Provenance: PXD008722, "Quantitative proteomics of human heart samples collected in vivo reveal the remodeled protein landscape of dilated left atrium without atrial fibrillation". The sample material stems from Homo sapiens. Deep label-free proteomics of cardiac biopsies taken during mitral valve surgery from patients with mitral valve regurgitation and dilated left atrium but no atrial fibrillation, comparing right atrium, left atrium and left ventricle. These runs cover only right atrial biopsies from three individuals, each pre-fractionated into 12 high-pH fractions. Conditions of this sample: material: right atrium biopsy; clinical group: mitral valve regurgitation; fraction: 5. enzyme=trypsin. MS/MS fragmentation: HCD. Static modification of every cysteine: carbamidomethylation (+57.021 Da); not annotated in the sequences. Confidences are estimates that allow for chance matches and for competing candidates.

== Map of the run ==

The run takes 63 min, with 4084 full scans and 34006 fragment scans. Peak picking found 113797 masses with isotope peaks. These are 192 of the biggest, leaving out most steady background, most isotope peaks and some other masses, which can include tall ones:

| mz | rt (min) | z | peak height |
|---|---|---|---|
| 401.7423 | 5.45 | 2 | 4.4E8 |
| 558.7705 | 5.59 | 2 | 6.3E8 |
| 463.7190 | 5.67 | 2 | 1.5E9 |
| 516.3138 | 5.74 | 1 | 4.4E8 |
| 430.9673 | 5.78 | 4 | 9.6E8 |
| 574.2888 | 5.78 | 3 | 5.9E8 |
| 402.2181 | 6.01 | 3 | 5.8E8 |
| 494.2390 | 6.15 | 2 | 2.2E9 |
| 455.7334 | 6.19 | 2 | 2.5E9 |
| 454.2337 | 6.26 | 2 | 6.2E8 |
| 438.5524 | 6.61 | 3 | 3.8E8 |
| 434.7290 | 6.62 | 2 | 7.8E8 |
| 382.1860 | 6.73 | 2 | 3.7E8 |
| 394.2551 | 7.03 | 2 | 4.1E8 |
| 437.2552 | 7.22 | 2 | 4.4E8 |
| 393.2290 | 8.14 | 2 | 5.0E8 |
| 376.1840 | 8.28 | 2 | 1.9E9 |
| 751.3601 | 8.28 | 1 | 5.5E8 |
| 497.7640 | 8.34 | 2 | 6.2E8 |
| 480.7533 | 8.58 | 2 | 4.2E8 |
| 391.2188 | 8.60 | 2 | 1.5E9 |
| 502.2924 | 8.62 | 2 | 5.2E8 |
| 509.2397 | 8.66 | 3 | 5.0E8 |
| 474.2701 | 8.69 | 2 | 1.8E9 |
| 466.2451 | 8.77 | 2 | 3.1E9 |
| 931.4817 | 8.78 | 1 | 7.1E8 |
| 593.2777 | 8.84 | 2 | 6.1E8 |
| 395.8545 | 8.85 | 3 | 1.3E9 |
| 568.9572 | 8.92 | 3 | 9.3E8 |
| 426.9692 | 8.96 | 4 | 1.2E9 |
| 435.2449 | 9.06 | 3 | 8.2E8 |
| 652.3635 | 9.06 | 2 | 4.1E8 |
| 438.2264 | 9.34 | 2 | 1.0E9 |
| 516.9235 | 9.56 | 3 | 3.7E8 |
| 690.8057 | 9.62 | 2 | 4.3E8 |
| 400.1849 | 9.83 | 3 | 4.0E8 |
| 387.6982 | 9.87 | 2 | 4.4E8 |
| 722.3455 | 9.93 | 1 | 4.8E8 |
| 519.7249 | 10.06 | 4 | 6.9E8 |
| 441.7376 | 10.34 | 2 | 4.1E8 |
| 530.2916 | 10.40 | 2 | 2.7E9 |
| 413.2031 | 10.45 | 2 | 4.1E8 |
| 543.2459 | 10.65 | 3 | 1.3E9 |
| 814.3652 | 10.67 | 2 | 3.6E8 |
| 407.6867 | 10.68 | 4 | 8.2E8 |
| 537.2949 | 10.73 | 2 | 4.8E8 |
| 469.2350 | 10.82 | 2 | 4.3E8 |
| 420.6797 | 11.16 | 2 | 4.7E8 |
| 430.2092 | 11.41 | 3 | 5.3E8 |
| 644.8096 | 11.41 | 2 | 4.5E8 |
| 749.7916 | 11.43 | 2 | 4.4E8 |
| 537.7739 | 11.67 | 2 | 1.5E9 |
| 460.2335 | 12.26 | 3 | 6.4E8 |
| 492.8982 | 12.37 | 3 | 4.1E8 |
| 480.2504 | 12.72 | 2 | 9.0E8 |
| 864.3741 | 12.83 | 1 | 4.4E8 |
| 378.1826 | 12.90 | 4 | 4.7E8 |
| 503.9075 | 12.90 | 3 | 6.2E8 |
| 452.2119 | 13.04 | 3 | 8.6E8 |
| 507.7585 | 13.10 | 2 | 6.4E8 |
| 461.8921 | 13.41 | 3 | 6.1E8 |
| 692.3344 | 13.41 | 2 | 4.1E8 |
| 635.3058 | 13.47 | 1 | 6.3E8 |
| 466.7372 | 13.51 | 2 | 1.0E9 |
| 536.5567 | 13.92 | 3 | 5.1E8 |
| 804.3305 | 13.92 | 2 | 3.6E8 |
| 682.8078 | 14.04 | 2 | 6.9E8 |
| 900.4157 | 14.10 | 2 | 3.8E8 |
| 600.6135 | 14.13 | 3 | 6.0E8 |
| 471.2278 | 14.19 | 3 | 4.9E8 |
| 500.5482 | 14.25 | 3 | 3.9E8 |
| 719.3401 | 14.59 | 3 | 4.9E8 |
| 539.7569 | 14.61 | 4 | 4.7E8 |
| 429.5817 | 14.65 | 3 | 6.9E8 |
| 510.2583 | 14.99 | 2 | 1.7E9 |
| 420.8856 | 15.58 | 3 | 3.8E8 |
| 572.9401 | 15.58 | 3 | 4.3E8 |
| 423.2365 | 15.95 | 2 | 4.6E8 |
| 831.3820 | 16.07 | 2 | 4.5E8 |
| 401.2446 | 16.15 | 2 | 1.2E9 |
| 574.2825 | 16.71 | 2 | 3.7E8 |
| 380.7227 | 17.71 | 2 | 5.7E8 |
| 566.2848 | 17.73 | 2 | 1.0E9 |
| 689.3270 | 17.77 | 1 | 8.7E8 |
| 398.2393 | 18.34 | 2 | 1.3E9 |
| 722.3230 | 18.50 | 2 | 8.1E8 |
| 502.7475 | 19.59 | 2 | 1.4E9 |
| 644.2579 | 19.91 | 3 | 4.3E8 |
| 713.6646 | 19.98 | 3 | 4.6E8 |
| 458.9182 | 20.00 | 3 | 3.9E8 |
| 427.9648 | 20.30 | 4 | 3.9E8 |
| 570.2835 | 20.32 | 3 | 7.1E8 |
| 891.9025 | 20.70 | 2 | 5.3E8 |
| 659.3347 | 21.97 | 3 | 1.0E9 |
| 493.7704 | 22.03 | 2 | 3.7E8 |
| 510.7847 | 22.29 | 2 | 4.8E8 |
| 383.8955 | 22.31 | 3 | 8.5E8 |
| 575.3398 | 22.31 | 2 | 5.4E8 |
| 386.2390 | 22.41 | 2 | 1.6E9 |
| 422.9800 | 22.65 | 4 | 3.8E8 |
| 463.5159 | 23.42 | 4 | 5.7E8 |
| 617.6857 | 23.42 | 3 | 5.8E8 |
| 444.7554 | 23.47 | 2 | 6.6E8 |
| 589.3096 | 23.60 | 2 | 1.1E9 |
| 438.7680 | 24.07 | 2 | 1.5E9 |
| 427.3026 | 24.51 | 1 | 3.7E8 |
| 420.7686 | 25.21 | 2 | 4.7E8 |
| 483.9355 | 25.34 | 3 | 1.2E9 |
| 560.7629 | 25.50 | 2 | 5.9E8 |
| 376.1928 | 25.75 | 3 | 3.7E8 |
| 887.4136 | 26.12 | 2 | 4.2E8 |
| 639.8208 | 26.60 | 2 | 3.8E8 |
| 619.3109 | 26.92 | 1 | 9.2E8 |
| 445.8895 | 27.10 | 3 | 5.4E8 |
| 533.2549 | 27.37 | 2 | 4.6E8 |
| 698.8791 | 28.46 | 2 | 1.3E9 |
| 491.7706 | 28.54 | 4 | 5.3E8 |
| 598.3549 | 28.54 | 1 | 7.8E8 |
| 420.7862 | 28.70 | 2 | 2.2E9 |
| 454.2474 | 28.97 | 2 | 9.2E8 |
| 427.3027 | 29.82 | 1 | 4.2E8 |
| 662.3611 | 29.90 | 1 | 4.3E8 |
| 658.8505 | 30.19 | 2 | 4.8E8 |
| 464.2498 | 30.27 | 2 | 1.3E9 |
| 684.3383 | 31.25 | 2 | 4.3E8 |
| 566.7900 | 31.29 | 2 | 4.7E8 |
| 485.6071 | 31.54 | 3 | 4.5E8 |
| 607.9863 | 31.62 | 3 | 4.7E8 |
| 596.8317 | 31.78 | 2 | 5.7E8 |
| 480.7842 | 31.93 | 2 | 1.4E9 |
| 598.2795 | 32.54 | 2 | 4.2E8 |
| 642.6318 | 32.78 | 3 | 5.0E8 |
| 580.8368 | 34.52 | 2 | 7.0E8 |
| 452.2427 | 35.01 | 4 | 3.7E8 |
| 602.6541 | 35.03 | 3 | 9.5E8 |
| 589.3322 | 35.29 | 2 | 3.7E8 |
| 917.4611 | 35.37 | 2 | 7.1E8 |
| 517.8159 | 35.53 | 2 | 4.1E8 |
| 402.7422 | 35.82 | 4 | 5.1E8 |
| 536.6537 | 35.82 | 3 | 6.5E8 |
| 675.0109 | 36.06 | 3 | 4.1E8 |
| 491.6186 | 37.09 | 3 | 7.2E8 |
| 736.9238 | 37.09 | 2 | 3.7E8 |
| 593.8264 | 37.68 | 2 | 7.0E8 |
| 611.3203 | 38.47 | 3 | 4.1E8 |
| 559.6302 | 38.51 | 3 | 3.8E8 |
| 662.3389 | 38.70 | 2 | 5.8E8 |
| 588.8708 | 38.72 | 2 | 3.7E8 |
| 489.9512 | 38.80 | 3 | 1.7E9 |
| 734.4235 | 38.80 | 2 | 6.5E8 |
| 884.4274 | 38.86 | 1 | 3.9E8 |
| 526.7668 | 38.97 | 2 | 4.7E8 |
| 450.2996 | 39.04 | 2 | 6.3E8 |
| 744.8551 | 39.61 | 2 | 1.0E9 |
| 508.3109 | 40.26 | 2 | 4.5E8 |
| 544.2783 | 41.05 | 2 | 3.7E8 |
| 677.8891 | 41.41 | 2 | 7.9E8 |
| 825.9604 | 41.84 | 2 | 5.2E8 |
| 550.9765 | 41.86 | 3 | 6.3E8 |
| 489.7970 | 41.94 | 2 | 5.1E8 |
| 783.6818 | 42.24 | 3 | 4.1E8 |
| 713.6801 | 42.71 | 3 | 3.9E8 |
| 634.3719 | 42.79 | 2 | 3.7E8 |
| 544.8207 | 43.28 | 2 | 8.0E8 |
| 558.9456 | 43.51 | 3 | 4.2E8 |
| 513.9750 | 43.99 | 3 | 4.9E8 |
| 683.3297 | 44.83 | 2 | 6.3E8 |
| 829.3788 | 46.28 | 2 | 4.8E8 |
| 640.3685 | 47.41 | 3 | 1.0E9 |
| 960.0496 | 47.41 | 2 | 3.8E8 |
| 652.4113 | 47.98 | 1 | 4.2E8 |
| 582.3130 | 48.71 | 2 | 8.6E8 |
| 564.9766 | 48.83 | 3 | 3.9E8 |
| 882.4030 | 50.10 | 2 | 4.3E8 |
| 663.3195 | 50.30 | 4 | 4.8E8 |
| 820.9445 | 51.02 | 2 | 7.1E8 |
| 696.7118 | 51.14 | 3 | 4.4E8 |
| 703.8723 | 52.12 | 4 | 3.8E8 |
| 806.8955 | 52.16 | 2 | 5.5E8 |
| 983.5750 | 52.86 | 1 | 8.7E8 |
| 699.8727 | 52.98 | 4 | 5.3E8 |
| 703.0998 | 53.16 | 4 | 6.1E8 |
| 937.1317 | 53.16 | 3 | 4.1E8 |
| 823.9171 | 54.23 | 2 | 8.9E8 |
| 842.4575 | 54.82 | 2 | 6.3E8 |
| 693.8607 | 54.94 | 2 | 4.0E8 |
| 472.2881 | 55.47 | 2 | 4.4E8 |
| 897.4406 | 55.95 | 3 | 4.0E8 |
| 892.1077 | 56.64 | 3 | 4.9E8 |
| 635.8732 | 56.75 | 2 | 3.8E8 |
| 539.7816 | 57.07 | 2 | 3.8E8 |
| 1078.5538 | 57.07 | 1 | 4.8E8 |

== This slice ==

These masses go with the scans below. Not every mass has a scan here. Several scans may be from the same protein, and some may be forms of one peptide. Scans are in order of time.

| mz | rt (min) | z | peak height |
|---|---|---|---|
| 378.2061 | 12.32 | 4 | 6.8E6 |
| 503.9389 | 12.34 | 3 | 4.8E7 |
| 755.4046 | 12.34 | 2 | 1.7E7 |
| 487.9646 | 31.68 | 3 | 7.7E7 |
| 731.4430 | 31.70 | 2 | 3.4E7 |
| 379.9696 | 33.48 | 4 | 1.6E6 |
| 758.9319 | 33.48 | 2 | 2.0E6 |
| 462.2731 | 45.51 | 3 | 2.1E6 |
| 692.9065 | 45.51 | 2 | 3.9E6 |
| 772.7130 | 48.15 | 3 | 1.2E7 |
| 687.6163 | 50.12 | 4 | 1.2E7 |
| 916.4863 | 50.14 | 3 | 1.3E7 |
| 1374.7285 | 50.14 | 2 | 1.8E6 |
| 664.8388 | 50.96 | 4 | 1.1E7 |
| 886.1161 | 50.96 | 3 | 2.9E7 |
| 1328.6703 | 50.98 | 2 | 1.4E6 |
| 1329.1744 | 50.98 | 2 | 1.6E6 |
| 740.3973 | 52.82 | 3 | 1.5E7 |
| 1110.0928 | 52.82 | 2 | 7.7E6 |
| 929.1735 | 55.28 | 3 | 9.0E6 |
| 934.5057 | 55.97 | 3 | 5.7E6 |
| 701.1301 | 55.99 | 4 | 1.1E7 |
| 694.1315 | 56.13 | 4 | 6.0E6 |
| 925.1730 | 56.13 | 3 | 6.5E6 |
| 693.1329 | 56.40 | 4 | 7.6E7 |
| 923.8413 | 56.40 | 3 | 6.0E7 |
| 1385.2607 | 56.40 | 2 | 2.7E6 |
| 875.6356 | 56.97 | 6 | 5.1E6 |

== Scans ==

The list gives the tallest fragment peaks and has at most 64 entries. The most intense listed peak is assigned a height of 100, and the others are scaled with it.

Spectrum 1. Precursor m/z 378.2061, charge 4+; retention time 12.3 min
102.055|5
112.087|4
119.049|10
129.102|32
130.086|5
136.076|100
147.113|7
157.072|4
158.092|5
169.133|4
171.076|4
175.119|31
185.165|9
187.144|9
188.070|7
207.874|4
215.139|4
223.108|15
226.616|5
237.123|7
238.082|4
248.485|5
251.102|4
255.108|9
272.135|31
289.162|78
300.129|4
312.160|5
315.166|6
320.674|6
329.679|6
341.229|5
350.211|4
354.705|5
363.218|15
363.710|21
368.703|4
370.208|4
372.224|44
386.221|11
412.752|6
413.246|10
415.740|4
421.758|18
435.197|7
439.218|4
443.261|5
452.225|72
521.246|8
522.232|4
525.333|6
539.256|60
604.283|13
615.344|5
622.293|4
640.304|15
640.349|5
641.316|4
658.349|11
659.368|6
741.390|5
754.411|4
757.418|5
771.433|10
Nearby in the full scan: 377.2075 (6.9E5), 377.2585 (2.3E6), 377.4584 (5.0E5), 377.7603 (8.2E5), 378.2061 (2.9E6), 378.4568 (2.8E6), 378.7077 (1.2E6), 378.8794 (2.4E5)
Marked peaks: {"175.119": "y1 +R", "289.162": "y2 +N", "452.225": "y3 +Y", "226.616": "y3^2+", "539.256": "y4 +S", "640.304": "y5 +T", "315.166": "b3 +KGE", "443.261": "b4 +K", "658.349": "b6 +NT", "329.679": "b6^2+", "771.433": "b7 +I", "386.221": "b7^2+", "158.092": "y1-NH3", "272.135": "y2-NH3", "435.197": "y3-NH3", "521.246": "y4-H2O", "522.232": "y4-NH3", "622.293": "y5-H2O", "320.674": "b6-H2O^2+", "754.411": "b7-NH3", "187.144": "TI-CO internal", "215.139": "TI internal", "223.108": "SY-CO internal", "251.102": "SY internal", "102.055": "imm. E", "112.087": "imm. R-NH3", "136.076": "imm. Y"}
Rank 1: KGEKNTIVTSYNR
Match probability: 99%
Source protein: Aconitate hydratase, mitochondrial (ACO2, Q99798)

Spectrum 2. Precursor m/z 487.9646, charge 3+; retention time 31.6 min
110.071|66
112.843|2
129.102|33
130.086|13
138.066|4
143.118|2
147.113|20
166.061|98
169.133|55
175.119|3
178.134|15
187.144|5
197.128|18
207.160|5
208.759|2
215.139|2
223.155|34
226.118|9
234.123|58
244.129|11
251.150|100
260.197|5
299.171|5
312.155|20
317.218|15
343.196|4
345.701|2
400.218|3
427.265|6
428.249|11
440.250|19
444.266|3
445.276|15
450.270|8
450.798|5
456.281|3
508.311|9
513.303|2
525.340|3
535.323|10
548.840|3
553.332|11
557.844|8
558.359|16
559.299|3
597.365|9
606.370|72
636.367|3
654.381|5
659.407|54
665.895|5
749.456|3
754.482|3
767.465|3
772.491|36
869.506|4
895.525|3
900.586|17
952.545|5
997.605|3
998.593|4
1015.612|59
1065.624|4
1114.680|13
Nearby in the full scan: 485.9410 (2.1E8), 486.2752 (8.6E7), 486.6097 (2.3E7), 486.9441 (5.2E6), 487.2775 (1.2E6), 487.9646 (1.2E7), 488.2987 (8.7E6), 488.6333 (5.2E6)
Marked peaks: {"147.113": "y1 +K", "260.197": "y2 +L", "317.218": "y3 +G", "445.276": "y4 +Q", "558.359": "y5 +I", "659.407": "y6 +T", "772.491": "y7 +L", "900.586": "y8 +K", "450.798": "y8^2+", "1015.612": "y9 +D", "508.311": "y9^2+", "1114.680": "y10 +V", "557.844": "y10^2+", "606.370": "y11^2+ +P", "450.270": "y12^3+ +H", "251.150": "b2 +IH", "345.701": "b6^2+", "129.102": "y1-H2O", "130.086": "y1-NH3", "427.265": "y4-H2O", "428.249": "y4-NH3", "754.482": "y7-H2O", "997.605": "y9-H2O", "998.593": "y9-NH3", "548.840": "y10-H2O^2+", "597.365": "y11-H2O^2+", "665.895": "y12-H2O^2+", "223.155": "a2", "169.133": "PV-CO internal", "187.144": "LT-CO internal", "197.128": "PV internal", "215.139": "LT internal", "244.129": "DK internal", "299.171": "IQG internal", "312.155": "PVD internal", "343.196": "VDK internal", "400.218": "TIQG internal", "440.250": "PVDK internal", "456.281": "VDKL internal", "553.332": "PVDKL internal", "654.381": "PVDKLT internal", "110.071": "imm. H"}
Rank 1: IHPVDKLTIQGLK
Match probability: 99%
Source protein: Aconitate hydratase, mitochondrial (ACO2, Q99798)

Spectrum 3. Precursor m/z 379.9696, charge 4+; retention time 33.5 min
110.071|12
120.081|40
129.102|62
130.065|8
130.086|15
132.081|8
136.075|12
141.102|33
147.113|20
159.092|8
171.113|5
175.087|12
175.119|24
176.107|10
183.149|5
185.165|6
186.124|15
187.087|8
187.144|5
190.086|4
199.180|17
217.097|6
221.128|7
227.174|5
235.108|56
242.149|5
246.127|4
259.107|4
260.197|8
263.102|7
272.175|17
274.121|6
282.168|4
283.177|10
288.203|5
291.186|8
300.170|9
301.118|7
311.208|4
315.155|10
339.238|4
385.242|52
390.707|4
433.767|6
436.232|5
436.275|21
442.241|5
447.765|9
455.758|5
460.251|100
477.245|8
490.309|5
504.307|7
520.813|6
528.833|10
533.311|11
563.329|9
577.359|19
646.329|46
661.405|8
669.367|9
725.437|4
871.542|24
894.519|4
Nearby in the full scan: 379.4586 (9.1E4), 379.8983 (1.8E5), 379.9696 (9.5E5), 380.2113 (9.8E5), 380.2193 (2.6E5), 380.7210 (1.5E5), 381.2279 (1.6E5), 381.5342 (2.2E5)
Marked peaks: {"147.113": "y1 +K", "260.197": "y2 +I", "187.144": "y3^2+ +I", "533.311": "y4 +C", "661.405": "y5 +K", "871.542": "y7 +PL", "436.275": "y7^2+", "291.186": "y7^3+", "528.833": "y9^2+ +GK", "577.359": "y10^2+ +P", "385.242": "y10^3+", "263.102": "b2 +DF", "129.102": "y1-H2O", "130.086": "y1-NH3", "235.108": "a2", "186.124": "GK internal", "199.180": "II-CO internal", "227.174": "II internal", "246.127": "CI-CO internal", "274.121": "CI internal", "283.177": "PGK internal", "339.238": "KPL internal", "725.437": "PLKCII internal", "120.081": "imm. F"}
Rank 1: DFTPGKPLKCIIK
Match probability: 99%
Source protein: Aconitate hydratase, mitochondrial (ACO2, Q99798)

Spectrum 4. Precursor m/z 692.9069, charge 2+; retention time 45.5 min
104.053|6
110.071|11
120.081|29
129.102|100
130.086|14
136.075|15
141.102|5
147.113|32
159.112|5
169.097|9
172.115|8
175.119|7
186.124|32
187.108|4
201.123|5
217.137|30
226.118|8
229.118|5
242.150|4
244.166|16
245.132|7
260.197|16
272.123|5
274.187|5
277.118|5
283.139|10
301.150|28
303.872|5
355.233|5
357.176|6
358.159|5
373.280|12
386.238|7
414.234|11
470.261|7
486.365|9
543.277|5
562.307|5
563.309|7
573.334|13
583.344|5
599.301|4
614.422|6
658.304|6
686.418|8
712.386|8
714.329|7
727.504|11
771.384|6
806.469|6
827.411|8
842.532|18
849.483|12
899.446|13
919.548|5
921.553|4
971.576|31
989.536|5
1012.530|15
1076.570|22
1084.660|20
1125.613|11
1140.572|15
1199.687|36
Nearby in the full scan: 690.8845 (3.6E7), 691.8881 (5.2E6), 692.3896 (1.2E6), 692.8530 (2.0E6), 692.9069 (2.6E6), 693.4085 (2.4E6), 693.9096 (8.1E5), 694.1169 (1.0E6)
Marked peaks: {"147.113": "y1 +K", "260.197": "y2 +I", "373.280": "y3 +L", "486.365": "y4 +I", "614.422": "y5 +Q", "727.504": "y6 +L", "842.532": "y7 +D", "971.576": "y8 +E", "1084.660": "y9 +L", "1199.687": "y10 +D", "186.124": "b2 +GK", "301.150": "b3 +D", "414.234": "b4 +L", "543.277": "b5 +E", "658.304": "b6 +D", "771.384": "b7 +L", "899.446": "b8 +Q", "1012.530": "b9 +I", "1125.613": "b10 +L", "563.309": "b10^2+", "129.102": "y1-H2O", "130.086": "y1-NH3", "169.097": "b2-NH3", "283.139": "b3-H2O", "386.238": "a4", "201.123": "DL-CO internal", "229.118": "DL internal", "242.150": "LQ internal", "355.233": "LQI internal", "357.176": "DLQ internal", "358.159": "DLE internal", "470.261": "DLQI internal"}
Rank 1: GKDLEDLQILIK
Match probability: 99%
Source protein: Aconitate hydratase, mitochondrial (ACO2, Q99798)

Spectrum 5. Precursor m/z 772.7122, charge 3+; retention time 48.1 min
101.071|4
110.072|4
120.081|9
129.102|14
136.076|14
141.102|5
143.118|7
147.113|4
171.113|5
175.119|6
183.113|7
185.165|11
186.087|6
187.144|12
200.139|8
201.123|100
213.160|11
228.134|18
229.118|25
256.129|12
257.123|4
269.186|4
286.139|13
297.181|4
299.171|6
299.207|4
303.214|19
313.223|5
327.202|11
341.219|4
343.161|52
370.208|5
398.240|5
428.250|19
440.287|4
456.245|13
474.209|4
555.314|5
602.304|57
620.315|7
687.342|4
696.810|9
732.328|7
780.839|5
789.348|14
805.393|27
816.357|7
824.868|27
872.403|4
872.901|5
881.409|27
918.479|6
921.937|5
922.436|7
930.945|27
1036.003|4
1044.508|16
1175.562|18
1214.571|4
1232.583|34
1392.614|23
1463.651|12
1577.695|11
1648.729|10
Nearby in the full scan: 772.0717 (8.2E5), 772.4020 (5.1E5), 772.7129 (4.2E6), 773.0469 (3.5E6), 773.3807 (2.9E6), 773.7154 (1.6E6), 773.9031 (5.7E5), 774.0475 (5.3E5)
Marked peaks: {"147.113": "y1 +K", "303.214": "y2 +R", "620.315": "y4 +W[Oxidation]D", "805.393": "y6 +GQ", "918.479": "y7 +I", "1175.562": "y9 +PC", "1232.583": "y10 +G", "1392.614": "y11 +C", "696.810": "y11^2+", "1463.651": "y12 +A", "732.328": "y12^2+", "1577.695": "y13 +N", "789.348": "y13^2+", "1648.729": "y14 +A", "824.868": "y14^2+", "881.409": "y15^2+ +L", "930.945": "y16^2+ +V", "1044.508": "y19^2+ +GGI", "229.118": "b2 +DL", "286.139": "b3 +G", "343.161": "b4 +G", "456.245": "b5 +I", "555.314": "b6 +V", "129.102": "y1-H2O", "602.304": "y4-H2O", "1214.571": "y10-H2O", "780.839": "y13-NH3^2+", "816.357": "y14-NH3^2+", "872.403": "y15-H2O^2+", "872.901": "y15-NH3^2+", "921.937": "y16-H2O^2+", "922.436": "y16-NH3^2+", "1036.003": "y19-NH3^2+", "201.123": "a2", "428.250": "a5", "143.118": "LG-CO internal", "171.113": "LG internal", "185.165": "IV-CO internal", "186.087": "AN internal", "213.160": "IV internal", "228.134": "LGG internal", "257.123": "ANA internal", "299.171": "LAN internal", "327.202": "GGIV internal", "341.219": "LGGI internal", "370.208": "LANA internal", "398.240": "VLAN internal", "474.209": "W[Oxidation]DR internal", "101.071": "imm. Q"}
Rank 1: DLGGIVLANACGPCIGQW[Oxidation]DRK
Match probability: 75%
Source protein: Aconitate hydratase, mitochondrial (ACO2, Q99798), if the peptide is right

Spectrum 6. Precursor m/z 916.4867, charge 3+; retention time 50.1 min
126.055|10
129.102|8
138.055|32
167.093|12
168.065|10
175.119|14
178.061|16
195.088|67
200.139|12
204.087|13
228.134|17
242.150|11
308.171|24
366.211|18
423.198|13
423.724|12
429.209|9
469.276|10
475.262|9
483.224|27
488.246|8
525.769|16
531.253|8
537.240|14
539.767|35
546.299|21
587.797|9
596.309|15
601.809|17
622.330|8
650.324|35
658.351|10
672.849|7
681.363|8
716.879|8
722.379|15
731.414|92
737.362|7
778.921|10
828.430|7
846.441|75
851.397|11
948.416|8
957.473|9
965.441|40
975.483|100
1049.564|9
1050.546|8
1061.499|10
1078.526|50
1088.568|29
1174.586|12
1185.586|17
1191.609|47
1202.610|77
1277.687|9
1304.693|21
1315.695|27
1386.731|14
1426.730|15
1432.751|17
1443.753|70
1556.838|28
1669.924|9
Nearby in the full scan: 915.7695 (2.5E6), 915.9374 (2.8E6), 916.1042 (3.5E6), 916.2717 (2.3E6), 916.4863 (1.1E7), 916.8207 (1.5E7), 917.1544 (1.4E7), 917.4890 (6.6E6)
Marked peaks: {"175.119": "y1 +R", "475.262": "y4 +NSV", "546.299": "y5 +A", "731.414": "y7 +GK", "366.211": "y7^2+", "846.441": "y8 +N[Deamidated]", "423.724": "y8^2+", "975.483": "y9 +E", "488.246": "y9^2+", "1088.568": "y10 +I", "1202.610": "y11 +N", "601.809": "y11^2+", "1315.695": "y12 +I", "658.351": "y12^2+", "1386.731": "y13 +A", "1443.753": "y14 +G", "722.379": "y14^2+", "1556.838": "y15 +I", "778.921": "y15^2+", "1669.924": "y16 +L", "1049.564": "y20^2+", "195.088": "b2 +GH", "308.171": "b3 +L", "423.198": "b4 +D", "537.240": "b5 +N", "650.324": "b6 +I", "737.362": "b7 +S", "851.397": "b8 +N", "965.441": "b9 +N", "483.224": "b9^2+", "1078.526": "b10 +L", "539.767": "b10^2+", "1191.609": "b11 +L", "596.309": "b11^2+", "1304.693": "b12 +I", "681.363": "b13^2+ +G", "1432.751": "b14 +A", "716.879": "b14^2+", "828.430": "y8-H2O", "957.473": "y9-H2O", "1185.586": "y11-NH3", "1426.730": "y14-NH3", "948.416": "b9-NH3", "1061.499": "b10-NH3", "531.253": "b10-NH3^2+", "1174.586": "b11-NH3", "587.797": "b11-NH3^2+", "672.849": "b13-NH3^2+", "167.093": "a2", "622.330": "a6", "200.139": "KA internal", "228.134": "NI internal", "242.150": "IGA internal", "429.209": "NISN internal"}
Rank 1: GHLDNISNNLLIGAINIEN[Deamidated]GKANSVR
Match probability: 99%
Source protein: Aconitate hydratase, mitochondrial (ACO2, Q99798)

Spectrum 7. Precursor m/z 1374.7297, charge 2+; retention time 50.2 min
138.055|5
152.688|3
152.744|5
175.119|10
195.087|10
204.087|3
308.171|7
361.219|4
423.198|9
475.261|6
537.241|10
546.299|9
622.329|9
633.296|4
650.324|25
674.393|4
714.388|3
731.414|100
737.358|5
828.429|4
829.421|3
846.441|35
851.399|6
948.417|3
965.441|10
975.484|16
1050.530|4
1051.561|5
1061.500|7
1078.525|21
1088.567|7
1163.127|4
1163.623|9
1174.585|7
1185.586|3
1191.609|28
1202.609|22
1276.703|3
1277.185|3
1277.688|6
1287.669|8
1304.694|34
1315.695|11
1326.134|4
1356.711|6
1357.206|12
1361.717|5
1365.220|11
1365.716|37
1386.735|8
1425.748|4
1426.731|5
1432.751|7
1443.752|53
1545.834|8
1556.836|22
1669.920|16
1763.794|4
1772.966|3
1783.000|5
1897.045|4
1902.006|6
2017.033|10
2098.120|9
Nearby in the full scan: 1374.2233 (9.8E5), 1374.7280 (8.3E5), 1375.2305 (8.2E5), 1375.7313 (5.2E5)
Marked peaks: {"175.119": "y1 +R", "361.219": "y3 +SV", "475.261": "y4 +N", "546.299": "y5 +A", "674.393": "y6 +K", "731.414": "y7 +G", "846.441": "y8 +N[Deamidated]", "975.484": "y9 +E", "1088.567": "y10 +I", "1202.609": "y11 +N", "1315.695": "y12 +I", "1386.735": "y13 +A", "1443.752": "y14 +G", "1556.836": "y15 +I", "1669.920": "y16 +L", "1783.000": "y17 +L", "1897.045": "y18 +N", "2098.120": "y20 +SN", "1163.127": "y22^2+ +NI", "1277.185": "y24^2+ +LD", "195.087": "b2 +GH", "308.171": "b3 +L", "423.198": "b4 +D", "537.241": "b5 +N", "650.324": "b6 +I", "737.358": "b7 +S", "851.399": "b8 +N", "965.441": "b9 +N", "1078.525": "b10 +L", "1191.609": "b11 +L", "1304.694": "b12 +I", "1361.717": "b13 +G", "1432.751": "b14 +A", "1545.834": "b15 +I", "1772.966": "b17 +NI", "1902.006": "b18 +E", "2017.033": "b19 +N[Deamidated]", "714.388": "y7-NH3", "828.429": "y8-H2O", "829.421": "y8-NH3", "1185.586": "y11-NH3", "1425.748": "y14-H2O", "1426.731": "y14-NH3", "633.296": "b6-NH3", "948.417": "b9-NH3", "1061.500": "b10-NH3", "1174.585": "b11-NH3", "1287.669": "b12-NH3", "622.329": "a6", "1050.530": "a10", "1276.703": "a12", "1365.220": "precursor-H2O^2+", "1365.716": "precursor-NH3^2+", "1163.623": "y22^2+ M+1", "1277.688": "y24^2+ M+1"}
Rank 1: GHLDNISNNLLIGAINIEN[Deamidated]GKANSVR selected as M+1
Match probability: 90%
Source protein: Aconitate hydratase, mitochondrial (ACO2, Q99798)

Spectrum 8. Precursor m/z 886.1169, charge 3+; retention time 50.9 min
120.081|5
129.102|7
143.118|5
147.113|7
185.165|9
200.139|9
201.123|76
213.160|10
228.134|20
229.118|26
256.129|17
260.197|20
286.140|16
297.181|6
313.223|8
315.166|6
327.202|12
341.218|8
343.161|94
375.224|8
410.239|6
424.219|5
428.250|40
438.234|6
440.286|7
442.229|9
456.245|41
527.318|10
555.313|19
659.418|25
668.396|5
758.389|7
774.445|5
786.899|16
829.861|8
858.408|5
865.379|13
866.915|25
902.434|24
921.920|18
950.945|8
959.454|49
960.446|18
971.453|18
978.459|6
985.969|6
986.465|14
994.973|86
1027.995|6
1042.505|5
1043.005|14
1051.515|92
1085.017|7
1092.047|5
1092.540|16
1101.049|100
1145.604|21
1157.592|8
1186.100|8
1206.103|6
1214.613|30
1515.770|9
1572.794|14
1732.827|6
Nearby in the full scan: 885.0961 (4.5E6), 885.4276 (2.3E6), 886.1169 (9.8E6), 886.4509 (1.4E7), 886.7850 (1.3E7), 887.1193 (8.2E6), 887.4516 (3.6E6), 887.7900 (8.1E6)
Marked peaks: {"147.113": "y1 +K", "260.197": "y2 +I", "375.224": "y3 +D", "659.418": "y5 +RK", "774.445": "y6 +D", "1145.604": "y9 +GQW", "1515.770": "y12 +PCI", "758.389": "y12^2+", "1572.794": "y13 +G", "786.899": "y13^2+", "1732.827": "y14 +C", "866.915": "y14^2+", "902.434": "y15^2+ +A", "959.454": "y16^2+ +N", "994.973": "y17^2+ +A", "1051.515": "y18^2+ +L", "1101.049": "y19^2+ +V", "1157.592": "y20^2+ +I", "1186.100": "y21^2+ +G", "1214.613": "y22^2+ +G", "229.118": "b2 +DL", "286.140": "b3 +G", "343.161": "b4 +G", "456.245": "b5 +I", "555.313": "b6 +V", "668.396": "b7 +L", "129.102": "y1-H2O", "858.408": "y14-NH3^2+", "950.945": "y16-NH3^2+", "985.969": "y17-H2O^2+", "986.465": "y17-NH3^2+", "1042.505": "y18-H2O^2+", "1043.005": "y18-NH3^2+", "1092.047": "y19-H2O^2+", "1092.540": "y19-NH3^2+", "1206.103": "y22-NH3^2+", "438.234": "b5-H2O", "201.123": "a2", "315.166": "a4", "428.250": "a5", "527.318": "a6", "185.165": "IV-CO internal", "213.160": "IV internal", "228.134": "LGG internal", "327.202": "GGIV internal", "341.218": "LGGI internal"}
Rank 1: DLGGIVLANACGPCIGQWDRKDIK
Match probability: 99%
Source protein: Aconitate hydratase, mitochondrial (ACO2, Q99798)

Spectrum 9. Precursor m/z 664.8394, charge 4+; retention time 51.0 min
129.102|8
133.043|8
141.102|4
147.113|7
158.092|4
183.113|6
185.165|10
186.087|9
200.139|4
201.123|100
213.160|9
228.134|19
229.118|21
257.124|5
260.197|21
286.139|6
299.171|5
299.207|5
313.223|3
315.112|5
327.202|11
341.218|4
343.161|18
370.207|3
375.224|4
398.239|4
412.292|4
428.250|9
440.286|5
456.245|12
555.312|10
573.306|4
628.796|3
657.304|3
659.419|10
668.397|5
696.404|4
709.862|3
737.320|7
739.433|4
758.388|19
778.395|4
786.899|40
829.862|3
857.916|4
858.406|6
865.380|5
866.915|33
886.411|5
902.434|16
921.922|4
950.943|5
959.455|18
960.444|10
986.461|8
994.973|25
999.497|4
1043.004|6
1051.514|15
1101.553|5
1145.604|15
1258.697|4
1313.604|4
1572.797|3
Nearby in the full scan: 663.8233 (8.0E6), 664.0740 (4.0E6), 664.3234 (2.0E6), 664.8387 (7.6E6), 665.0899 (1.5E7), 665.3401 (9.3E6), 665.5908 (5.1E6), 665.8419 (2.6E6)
Same neutral mass as scan 8, in a different charge state and at about the same time. The peaks in common include scan 8's y12^2+, y13, y13^2+, y14^2+, y15^2+, y16^2+, y17^2+ and y18^2+.
Marked peaks: {"147.113": "y1 +K", "260.197": "y2 +I", "375.224": "y3 +D", "659.419": "y5 +RK", "1145.604": "y9", "573.306": "y9^2+", "1258.697": "y10 +I", "709.862": "y11^2+ +C", "758.388": "y12^2+ +P", "1572.797": "y13 +G", "786.899": "y13^2+", "866.915": "y14^2+ +C", "902.434": "y15^2+ +A", "959.455": "y16^2+ +N", "994.973": "y17^2+ +A", "1051.514": "y18^2+ +L", "229.118": "b2 +DL", "286.139": "b3 +G", "343.161": "b4 +G", "456.245": "b5 +I", "555.312": "b6 +V", "668.397": "b7 +L", "739.433": "b8 +A", "129.102": "y1-H2O", "857.916": "y14-H2O^2+", "858.406": "y14-NH3^2+", "950.943": "y16-NH3^2+", "986.461": "y17-NH3^2+", "1043.004": "y18-NH3^2+", "201.123": "a2", "428.250": "a5", "158.092": "AN-CO internal", "185.165": "IV-CO internal", "186.087": "AN internal", "213.160": "IV internal", "228.134": "LGG internal", "257.124": "ANA internal", "299.171": "LAN internal", "315.112": "CGP internal", "327.202": "GGIV internal", "341.218": "LGGI internal", "370.207": "LANA internal", "398.239": "VLAN internal", "133.043": "imm. C(cam)"}
Rank 1: DLGGIVLANACGPCIGQWDRKDIK
Match probability: 99%
Source protein: Aconitate hydratase, mitochondrial (ACO2, Q99798)

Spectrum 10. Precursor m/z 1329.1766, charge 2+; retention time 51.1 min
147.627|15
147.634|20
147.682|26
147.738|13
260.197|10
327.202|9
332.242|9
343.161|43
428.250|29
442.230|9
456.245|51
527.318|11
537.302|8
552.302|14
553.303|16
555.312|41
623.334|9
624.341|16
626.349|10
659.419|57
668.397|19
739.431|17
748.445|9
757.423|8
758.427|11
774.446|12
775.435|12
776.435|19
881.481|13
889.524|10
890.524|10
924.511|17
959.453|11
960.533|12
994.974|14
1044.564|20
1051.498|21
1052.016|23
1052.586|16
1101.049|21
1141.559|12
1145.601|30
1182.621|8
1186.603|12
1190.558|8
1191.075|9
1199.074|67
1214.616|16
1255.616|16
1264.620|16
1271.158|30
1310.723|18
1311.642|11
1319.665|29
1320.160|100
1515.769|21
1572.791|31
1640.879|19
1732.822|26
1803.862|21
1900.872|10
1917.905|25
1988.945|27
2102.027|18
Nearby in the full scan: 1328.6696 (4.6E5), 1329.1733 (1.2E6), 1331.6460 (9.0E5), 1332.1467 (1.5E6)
Marked peaks: {"260.197": "y2 +IK", "659.419": "y5 +RKD", "774.446": "y6 +D", "960.533": "y7 +W", "1145.601": "y9 +GQ", "1515.769": "y12 +PCI", "1572.791": "y13 +G", "1732.822": "y14 +C", "1803.862": "y15 +A", "1917.905": "y16 +N", "959.453": "y16^2+", "1988.945": "y17 +A", "994.974": "y17^2+", "2102.027": "y18 +L", "1101.049": "y19^2+ +V", "1214.616": "y22^2+ +GGI", "1271.158": "y23^2+ +L", "343.161": "b4", "456.245": "b5 +I", "555.312": "b6 +V", "668.397": "b7 +L", "739.431": "b8 +A", "924.511": "b10 +NA", "1141.559": "b12 +CG", "1199.074": "b22^2+", "1255.616": "b23^2+ +I", "757.423": "y6-NH3", "1900.872": "y16-NH3", "537.302": "b6-H2O", "1190.558": "b22-NH3^2+", "428.250": "a5", "527.318": "a6", "1319.665": "precursor-H2O^2+", "1320.160": "precursor-NH3^2+", "327.202": "GGIV internal", "758.427": "y6-NH3 M+1"}
Rank 1: DLGGIVLANACGPCIGQWDRKDIK selected as M+1
Match probability: 99%
Source protein: Aconitate hydratase, mitochondrial (ACO2, Q99798)

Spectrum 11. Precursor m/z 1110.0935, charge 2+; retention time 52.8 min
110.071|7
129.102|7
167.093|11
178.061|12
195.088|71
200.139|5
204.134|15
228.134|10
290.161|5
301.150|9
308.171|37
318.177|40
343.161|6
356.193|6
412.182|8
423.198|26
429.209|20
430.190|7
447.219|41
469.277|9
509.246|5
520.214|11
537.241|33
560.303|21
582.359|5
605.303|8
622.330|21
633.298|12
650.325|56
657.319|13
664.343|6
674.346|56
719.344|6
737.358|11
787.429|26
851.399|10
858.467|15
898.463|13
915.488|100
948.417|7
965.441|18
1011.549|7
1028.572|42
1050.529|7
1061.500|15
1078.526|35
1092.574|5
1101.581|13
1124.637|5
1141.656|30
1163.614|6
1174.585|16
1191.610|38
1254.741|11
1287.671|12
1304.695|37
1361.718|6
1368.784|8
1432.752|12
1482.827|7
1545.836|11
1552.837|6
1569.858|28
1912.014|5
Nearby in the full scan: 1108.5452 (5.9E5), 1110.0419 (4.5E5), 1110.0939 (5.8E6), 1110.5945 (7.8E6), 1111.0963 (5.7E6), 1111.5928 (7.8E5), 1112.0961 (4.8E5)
Compared with scan 6, the neutral mass is about 528.27 Da lighter. Shared peaks include that scan's b6, b7, b8, b9, b10, b11, b12 and b14. Moved by the same mass: scan 6's y8 to 318.177 (y3 here), y9 to 447.219 (y4 here), y10 to 560.303 (y5 here), y11 to 674.346 (y6 here), y12 to 787.429 (y7 here).
Marked peaks: {"204.134": "y2 +GK", "318.177": "y3 +N", "447.219": "y4 +E", "560.303": "y5 +I", "674.346": "y6 +N", "787.429": "y7 +I", "858.467": "y8 +A", "915.488": "y9 +G", "1028.572": "y10 +I", "1141.656": "y11 +L", "1254.741": "y12 +L", "1368.784": "y13 +N", "1482.827": "y14 +N", "1569.858": "y15 +S", "1912.014": "y18 +DNI", "195.088": "b2 +GH", "308.171": "b3 +L", "423.198": "b4 +D", "537.241": "b5 +N", "650.325": "b6 +I", "737.358": "b7 +S", "851.399": "b8 +N", "965.441": "b9 +N", "1078.526": "b10 +L", "1191.610": "b11 +L", "1304.695": "b12 +I", "1361.718": "b13 +G", "1432.752": "b14 +A", "1545.836": "b15 +I", "129.102": "y1-H2O", "301.150": "y3-NH3", "429.209": "y4-H2O", "430.190": "y4-NH3", "657.319": "y6-NH3", "898.463": "y9-NH3", "1011.549": "y10-NH3", "1124.637": "y11-NH3", "1552.837": "y15-NH3", "290.161": "b3-H2O", "520.214": "b5-NH3", "633.298": "b6-NH3", "719.344": "b7-H2O", "948.417": "b9-NH3", "1061.500": "b10-NH3", "1174.585": "b11-NH3", "1287.671": "b12-NH3", "167.093": "a2", "509.246": "a5", "622.330": "a6", "1050.529": "a10", "1163.614": "a11", "1101.581": "precursor-NH3^2+", "200.139": "NI-CO internal", "228.134": "NI internal", "343.161": "LDN internal", "356.193": "GAIN internal", "110.071": "imm. H"}
Rank 1: GHLDNISNNLLIGAINIENGK
Match probability: 99%
Source protein: Aconitate hydratase, mitochondrial (ACO2, Q99798)

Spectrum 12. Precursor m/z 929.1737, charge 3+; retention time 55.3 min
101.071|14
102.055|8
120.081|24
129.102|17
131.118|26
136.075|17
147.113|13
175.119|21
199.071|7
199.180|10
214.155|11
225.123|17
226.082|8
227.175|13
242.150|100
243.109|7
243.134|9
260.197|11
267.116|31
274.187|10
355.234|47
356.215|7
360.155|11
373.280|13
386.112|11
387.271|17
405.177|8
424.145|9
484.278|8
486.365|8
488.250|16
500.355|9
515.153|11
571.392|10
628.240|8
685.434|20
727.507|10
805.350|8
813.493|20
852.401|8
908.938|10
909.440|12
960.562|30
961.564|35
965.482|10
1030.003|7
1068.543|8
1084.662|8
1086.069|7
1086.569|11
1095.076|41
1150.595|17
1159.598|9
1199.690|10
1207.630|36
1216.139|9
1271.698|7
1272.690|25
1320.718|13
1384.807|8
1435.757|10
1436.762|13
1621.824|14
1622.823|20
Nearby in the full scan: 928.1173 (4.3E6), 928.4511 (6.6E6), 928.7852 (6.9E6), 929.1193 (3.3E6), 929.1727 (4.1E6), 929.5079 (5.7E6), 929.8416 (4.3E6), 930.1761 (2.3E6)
Compared with scan 4, this peptide measures about 1400.70 Da heavier. The peaks in common include that scan's y1, y2, y3, y4, y6, y9 and y10.
Marked peaks: {"147.113": "y1 +K", "260.197": "y2 +I", "373.280": "y3 +L", "486.365": "y4 +I", "727.507": "y6 +LQ", "1084.662": "y9 +LED", "1199.690": "y10 +D", "1384.807": "y12 +GK", "1095.076": "y18^2+", "1159.598": "y19^2+ +E", "1216.139": "y20^2+ +L", "1272.690": "y21^2+ +L", "242.150": "b2 +LQ", "355.234": "b3 +L", "1030.003": "b17^2+", "129.102": "y1-H2O", "1086.069": "y18-H2O^2+", "1086.569": "y18-NH3^2+", "1207.630": "y20-NH3^2+", "225.123": "b2-NH3", "214.155": "a2", "199.180": "LL-CO internal", "227.175": "LL internal", "243.134": "LE internal", "356.215": "LLE internal", "360.155": "PFD internal", "484.278": "QLLE internal", "488.250": "PFDK internal", "805.350": "PFDKW[Oxidation]D internal", "101.071": "imm. Q", "102.055": "imm. E", "120.081": "imm. F"}
Rank 1: LQLLEPFDKW[Oxidation]DGKDLEDLQILIK
Match probability: 65%
Next best: LQLLEP[Oxidation]FDKWDGKDLEDLQILIK, 5%
Source protein: Aconitate hydratase, mitochondrial (ACO2, Q99798), if the peptide is right

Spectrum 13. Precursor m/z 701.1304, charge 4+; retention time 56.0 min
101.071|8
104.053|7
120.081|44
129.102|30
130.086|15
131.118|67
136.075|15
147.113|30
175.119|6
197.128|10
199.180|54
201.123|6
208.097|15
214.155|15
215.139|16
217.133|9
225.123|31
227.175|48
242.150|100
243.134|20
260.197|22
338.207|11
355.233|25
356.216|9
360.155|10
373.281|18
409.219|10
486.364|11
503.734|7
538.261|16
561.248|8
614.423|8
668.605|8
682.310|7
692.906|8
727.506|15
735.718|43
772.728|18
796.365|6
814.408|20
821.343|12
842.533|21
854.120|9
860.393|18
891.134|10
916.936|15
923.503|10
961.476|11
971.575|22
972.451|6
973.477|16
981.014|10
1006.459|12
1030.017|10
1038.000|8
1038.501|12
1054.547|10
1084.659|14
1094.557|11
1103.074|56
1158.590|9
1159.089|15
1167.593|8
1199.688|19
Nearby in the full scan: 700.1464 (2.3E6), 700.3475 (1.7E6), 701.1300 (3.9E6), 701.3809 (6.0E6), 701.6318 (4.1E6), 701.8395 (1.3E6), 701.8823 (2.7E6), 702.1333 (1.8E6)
Relative to scan 4, this peptide measures about 1416.69 Da heavier. Recurring here: scan 4's y3, y4, y5, y6, y7, y8, y9 and y10.
Marked peaks: {"147.113": "y1 +K", "260.197": "y2 +I", "373.281": "y3 +L", "486.364": "y4 +I", "614.423": "y5 +Q", "727.506": "y6 +L", "842.533": "y7 +D", "971.575": "y8 +E", "1084.659": "y9 +L", "1199.688": "y10 +D", "692.906": "y12^2+ +GK", "923.503": "y15^2+ +KW[Dioxidation]D", "981.014": "y16^2+ +D", "1054.547": "y17^2+ +F", "1103.074": "y18^2+ +P", "735.718": "y18^3+", "1167.593": "y19^2+ +E", "854.120": "y21^3+ +LL", "242.150": "b2 +LQ", "355.233": "b3 +L", "1038.000": "b17^2+", "129.102": "y1-H2O", "130.086": "y1-NH3", "1159.089": "y19-NH3^2+", "225.123": "b2-NH3", "338.207": "b3-NH3", "214.155": "a2", "199.180": "LL-CO internal", "215.139": "LE-CO internal", "227.175": "LL internal", "243.134": "LE internal", "356.216": "LLE internal", "360.155": "PFD internal", "821.343": "PFDKW[Dioxidation]D internal", "101.071": "imm. Q", "120.081": "imm. F", "1038.501": "b17^2+ M+1"}
Rank 1: LQLLEPFDKW[Dioxidation]DGKDLEDLQILIK
Match probability: 85%
Source protein: Aconitate hydratase, mitochondrial (ACO2, Q99798)

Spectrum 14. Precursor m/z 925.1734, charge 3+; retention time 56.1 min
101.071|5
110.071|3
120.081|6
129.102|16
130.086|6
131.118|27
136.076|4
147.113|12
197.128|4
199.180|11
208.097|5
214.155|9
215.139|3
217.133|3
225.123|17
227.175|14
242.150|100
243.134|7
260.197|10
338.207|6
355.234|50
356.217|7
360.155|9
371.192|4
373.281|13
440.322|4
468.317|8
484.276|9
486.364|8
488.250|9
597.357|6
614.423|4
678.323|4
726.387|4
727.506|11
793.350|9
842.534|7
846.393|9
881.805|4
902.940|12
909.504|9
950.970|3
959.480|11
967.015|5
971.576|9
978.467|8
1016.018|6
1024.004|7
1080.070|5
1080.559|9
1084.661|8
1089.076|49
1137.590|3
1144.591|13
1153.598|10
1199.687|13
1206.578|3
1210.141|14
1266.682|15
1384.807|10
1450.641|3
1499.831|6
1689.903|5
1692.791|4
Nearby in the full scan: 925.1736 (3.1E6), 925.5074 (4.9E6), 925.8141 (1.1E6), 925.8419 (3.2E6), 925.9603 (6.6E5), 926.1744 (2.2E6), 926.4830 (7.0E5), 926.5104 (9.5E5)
Compared with scan 13, this peptide measures about 27.99 Da lighter. Recurring here: scan 13's y3, y4, y5, y6, y7, y8, y9 and y10. Moved by the same mass, divided by the ion's charge: scan 13's b17^2+ to 1024.004, y15^2+ to 909.504, y16^2+ to 967.015, y18^2+ to 1089.076, y19^2+ to 1153.598.
Marked peaks: {"147.113": "y1 +K", "260.197": "y2 +I", "373.281": "y3 +L", "486.364": "y4 +I", "614.423": "y5 +Q", "727.506": "y6 +L", "842.534": "y7 +D", "971.576": "y8 +E", "1084.661": "y9 +L", "1199.687": "y10 +D", "1384.807": "y12 +GK", "1499.831": "y13 +D", "1689.903": "y14 +W[Trp->Kynurenin]", "909.504": "y15^2+ +K", "967.015": "y16^2+ +D", "1089.076": "y18^2+ +PF", "1153.598": "y19^2+ +E", "1210.141": "y20^2+ +L", "1266.682": "y21^2+ +L", "242.150": "b2 +LQ", "355.234": "b3 +L", "468.317": "b4 +L", "597.357": "b5 +E", "1024.004": "b17^2+", "129.102": "y1-H2O", "130.086": "y1-NH3", "1080.070": "y18-H2O^2+", "225.123": "b2-NH3", "338.207": "b3-NH3", "214.155": "a2", "440.322": "a4", "199.180": "LL-CO internal", "215.139": "LE-CO internal", "227.175": "LL internal", "243.134": "LE internal", "356.217": "LLE internal", "360.155": "PFD internal", "484.276": "QLLE internal", "488.250": "PFDK internal", "678.323": "PFDKW[Trp->Kynurenin] internal", "793.350": "PFDKW[Trp->Kynurenin]D internal", "101.071": "imm. Q", "120.081": "imm. F"}
Rank 1: LQLLEPFDKW[Trp->Kynurenin]DGKDLEDLQILIK
Match probability: 90%
Source protein: Aconitate hydratase, mitochondrial (ACO2, Q99798)

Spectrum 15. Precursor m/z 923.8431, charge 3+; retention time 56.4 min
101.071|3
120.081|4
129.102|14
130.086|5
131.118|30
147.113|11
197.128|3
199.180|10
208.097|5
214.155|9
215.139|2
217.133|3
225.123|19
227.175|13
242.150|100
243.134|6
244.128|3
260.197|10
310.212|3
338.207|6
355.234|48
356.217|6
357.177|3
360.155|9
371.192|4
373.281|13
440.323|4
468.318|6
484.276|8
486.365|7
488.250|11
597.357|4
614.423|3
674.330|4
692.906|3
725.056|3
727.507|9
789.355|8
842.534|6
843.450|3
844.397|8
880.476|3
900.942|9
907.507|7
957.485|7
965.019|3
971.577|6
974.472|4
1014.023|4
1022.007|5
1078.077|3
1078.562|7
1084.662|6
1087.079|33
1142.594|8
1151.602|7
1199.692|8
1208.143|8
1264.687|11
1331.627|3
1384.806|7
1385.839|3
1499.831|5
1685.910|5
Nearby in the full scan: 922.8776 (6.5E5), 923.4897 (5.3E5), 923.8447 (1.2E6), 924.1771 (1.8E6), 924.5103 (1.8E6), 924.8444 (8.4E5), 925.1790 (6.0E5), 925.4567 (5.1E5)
Compared with scan 14, the neutral mass is about 3.99 Da lighter. Shared peaks include scan 14's y5, y6, y7, y8, y9, y10, y12 and y13. Moved by the same mass, divided by the ion's charge: that scan's b17^2+ to 1022.007, y14 to 1685.910, y15^2+ to 907.507, y16^2+ to 965.019, y18^2+ to 1087.079.
Marked peaks: {"147.113": "y1 +K", "260.197": "y2 +I", "373.281": "y3 +L", "486.365": "y4 +I", "614.423": "y5 +Q", "727.507": "y6 +L", "842.534": "y7 +D", "971.577": "y8 +E", "1084.662": "y9 +L", "1199.692": "y10 +D", "1384.806": "y12 +GK", "692.906": "y12^2+", "1499.831": "y13 +D", "1685.910": "y14 +W", "907.507": "y15^2+ +K", "965.019": "y16^2+ +D", "1087.079": "y18^2+ +PF", "1151.602": "y19^2+ +E", "1208.143": "y20^2+ +L", "1264.687": "y21^2+ +L", "242.150": "b2 +LQ", "355.234": "b3 +L", "468.318": "b4 +L", "597.357": "b5 +E", "1022.007": "b17^2+", "129.102": "y1-H2O", "130.086": "y1-NH3", "1078.077": "y18-H2O^2+", "225.123": "b2-NH3", "338.207": "b3-NH3", "214.155": "a2", "440.323": "a4", "199.180": "LL-CO internal", "215.139": "LE-CO internal", "227.175": "LL internal", "243.134": "LE internal", "244.128": "DK internal", "356.217": "LLE internal", "357.177": "DLQ internal", "360.155": "PFD internal", "484.276": "QLLE internal", "488.250": "PFDK internal", "674.330": "PFDKW internal", "789.355": "PFDKWD internal", "101.071": "imm. Q", "120.081": "imm. F"}
Rank 1: LQLLEPFDKWDGKDLEDLQILIK
Match probability: 99%
Source protein: Aconitate hydratase, mitochondrial (ACO2, Q99798)

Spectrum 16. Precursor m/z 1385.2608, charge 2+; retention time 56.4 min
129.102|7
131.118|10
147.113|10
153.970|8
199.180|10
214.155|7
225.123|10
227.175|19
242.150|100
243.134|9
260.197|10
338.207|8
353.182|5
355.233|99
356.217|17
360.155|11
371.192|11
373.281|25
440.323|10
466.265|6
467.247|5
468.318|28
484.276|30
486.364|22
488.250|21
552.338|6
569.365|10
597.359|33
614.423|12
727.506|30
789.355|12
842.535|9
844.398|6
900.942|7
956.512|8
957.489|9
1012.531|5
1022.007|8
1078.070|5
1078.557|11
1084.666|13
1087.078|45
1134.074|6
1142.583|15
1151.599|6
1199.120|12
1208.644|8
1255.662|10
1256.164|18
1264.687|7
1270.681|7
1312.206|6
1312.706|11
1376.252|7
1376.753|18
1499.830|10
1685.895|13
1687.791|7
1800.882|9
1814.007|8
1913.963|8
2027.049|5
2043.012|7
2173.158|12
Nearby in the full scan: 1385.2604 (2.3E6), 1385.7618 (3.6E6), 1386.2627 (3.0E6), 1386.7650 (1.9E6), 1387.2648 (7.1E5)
The same neutral mass as scan 15, at another charge and at about the same time. Recurring here: scan 15's y6, y7, y9, y13, y14, y18^2+, y19^2+ and y21^2+.
Marked peaks: {"147.113": "y1 +K", "260.197": "y2 +I", "373.281": "y3 +L", "486.364": "y4 +I", "614.423": "y5 +Q", "727.506": "y6 +L", "842.535": "y7 +D", "1084.666": "y9 +LE", "1499.830": "y13", "1685.895": "y14 +W", "1814.007": "y15 +K", "2173.158": "y18 +PFD", "1087.078": "y18^2+", "1151.599": "y19^2+ +E", "1264.687": "y21^2+ +LL", "242.150": "b2 +LQ", "355.233": "b3 +L", "468.318": "b4 +L", "597.359": "b5 +E", "956.512": "b8 +PFD", "1270.681": "b10 +KW", "2043.012": "b17", "1022.007": "b17^2+", "1078.557": "b18^2+ +L", "1142.583": "b19^2+ +Q", "1199.120": "b20^2+ +I", "1255.662": "b21^2+ +L", "1312.206": "b22^2+ +I", "129.102": "y1-H2O", "1078.070": "y18-H2O^2+", "1256.164": "y21-NH3^2+", "225.123": "b2-NH3", "338.207": "b3-NH3", "1134.074": "b19-NH3^2+", "214.155": "a2", "440.323": "a4", "569.365": "a5", "1376.252": "precursor-H2O^2+", "1376.753": "precursor-NH3^2+", "199.180": "LL-CO internal", "227.175": "LL internal", "243.134": "LE internal", "356.217": "LLE internal", "360.155": "PFD internal", "484.276": "QLLE internal", "488.250": "PFDK internal", "789.355": "PFDKWD internal", "1312.706": "b22^2+ M+1"}
Rank 1: LQLLEPFDKWDGKDLEDLQILIK
Match probability: 99%
Source protein: Aconitate hydratase, mitochondrial (ACO2, Q99798)

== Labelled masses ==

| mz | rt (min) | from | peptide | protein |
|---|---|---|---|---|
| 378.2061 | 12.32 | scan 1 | KGEKNTIVTSYNR | ACO2 |
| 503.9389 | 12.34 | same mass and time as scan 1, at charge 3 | KGEKNTIVTSYNR | ACO2 |
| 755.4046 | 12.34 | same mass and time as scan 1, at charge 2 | KGEKNTIVTSYNR | ACO2 |
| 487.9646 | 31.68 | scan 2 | IHPVDKLTIQGLK | ACO2 |
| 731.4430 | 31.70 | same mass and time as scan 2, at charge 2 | IHPVDKLTIQGLK | ACO2 |
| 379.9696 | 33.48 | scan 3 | DFTPGKPLKCIIK | ACO2 |
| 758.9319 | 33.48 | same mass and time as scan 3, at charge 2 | DFTPGKPLKCIIK | ACO2 |
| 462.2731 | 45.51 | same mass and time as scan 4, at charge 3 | GKDLEDLQILIK | ACO2 |
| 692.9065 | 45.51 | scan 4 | GKDLEDLQILIK | ACO2 |
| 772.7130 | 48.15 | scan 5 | DLGGIVLANACGPCIGQW[Oxidation]DRK (uncertain) | ACO2, if the peptide is right |
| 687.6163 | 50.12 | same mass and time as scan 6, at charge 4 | GHLDNISNNLLIGAINIEN[Deamidated]GKANSVR | ACO2 |
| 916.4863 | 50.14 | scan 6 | GHLDNISNNLLIGAINIEN[Deamidated]GKANSVR | ACO2 |
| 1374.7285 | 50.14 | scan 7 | GHLDNISNNLLIGAINIEN[Deamidated]GKANSVR selected as M+1 | ACO2 |
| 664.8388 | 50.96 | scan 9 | DLGGIVLANACGPCIGQWDRKDIK | ACO2 |
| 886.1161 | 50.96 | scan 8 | DLGGIVLANACGPCIGQWDRKDIK | ACO2 |
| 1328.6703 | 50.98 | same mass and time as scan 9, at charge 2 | DLGGIVLANACGPCIGQWDRKDIK | ACO2 |
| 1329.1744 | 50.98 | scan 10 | DLGGIVLANACGPCIGQWDRKDIK selected as M+1 | ACO2 |
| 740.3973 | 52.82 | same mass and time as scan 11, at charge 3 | GHLDNISNNLLIGAINIENGK | ACO2 |
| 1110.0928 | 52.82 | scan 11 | GHLDNISNNLLIGAINIENGK | ACO2 |
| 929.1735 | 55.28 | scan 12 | LQLLEPFDKW[Oxidation]DGKDLEDLQILIK (uncertain) | ACO2, if the peptide is right |
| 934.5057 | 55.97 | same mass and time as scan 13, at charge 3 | LQLLEPFDKW[Dioxidation]DGKDLEDLQILIK | ACO2 |
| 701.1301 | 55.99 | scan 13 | LQLLEPFDKW[Dioxidation]DGKDLEDLQILIK | ACO2 |
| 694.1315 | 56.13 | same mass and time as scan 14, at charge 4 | LQLLEPFDKW[Trp->Kynurenin]DGKDLEDLQILIK | ACO2 |
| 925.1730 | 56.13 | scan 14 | LQLLEPFDKW[Trp->Kynurenin]DGKDLEDLQILIK | ACO2 |
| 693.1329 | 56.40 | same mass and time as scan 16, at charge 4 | LQLLEPFDKWDGKDLEDLQILIK | ACO2 |
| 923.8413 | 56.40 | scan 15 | LQLLEPFDKWDGKDLEDLQILIK | ACO2 |
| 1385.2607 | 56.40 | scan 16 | LQLLEPFDKWDGKDLEDLQILIK | ACO2 |
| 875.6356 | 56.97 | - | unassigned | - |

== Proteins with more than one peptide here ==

- Scans 1, 2, 3, 4, 6, 7, 8, 9, 10, 11, 13, 14, 15 and 16: 8 peptides of Aconitate hydratase, mitochondrial (ACO2, Q99798). These scans cover residues 438-474, 565-587, 608-633 and 718-743 of its 780 residues. Scans 5 and 12 may belong here too.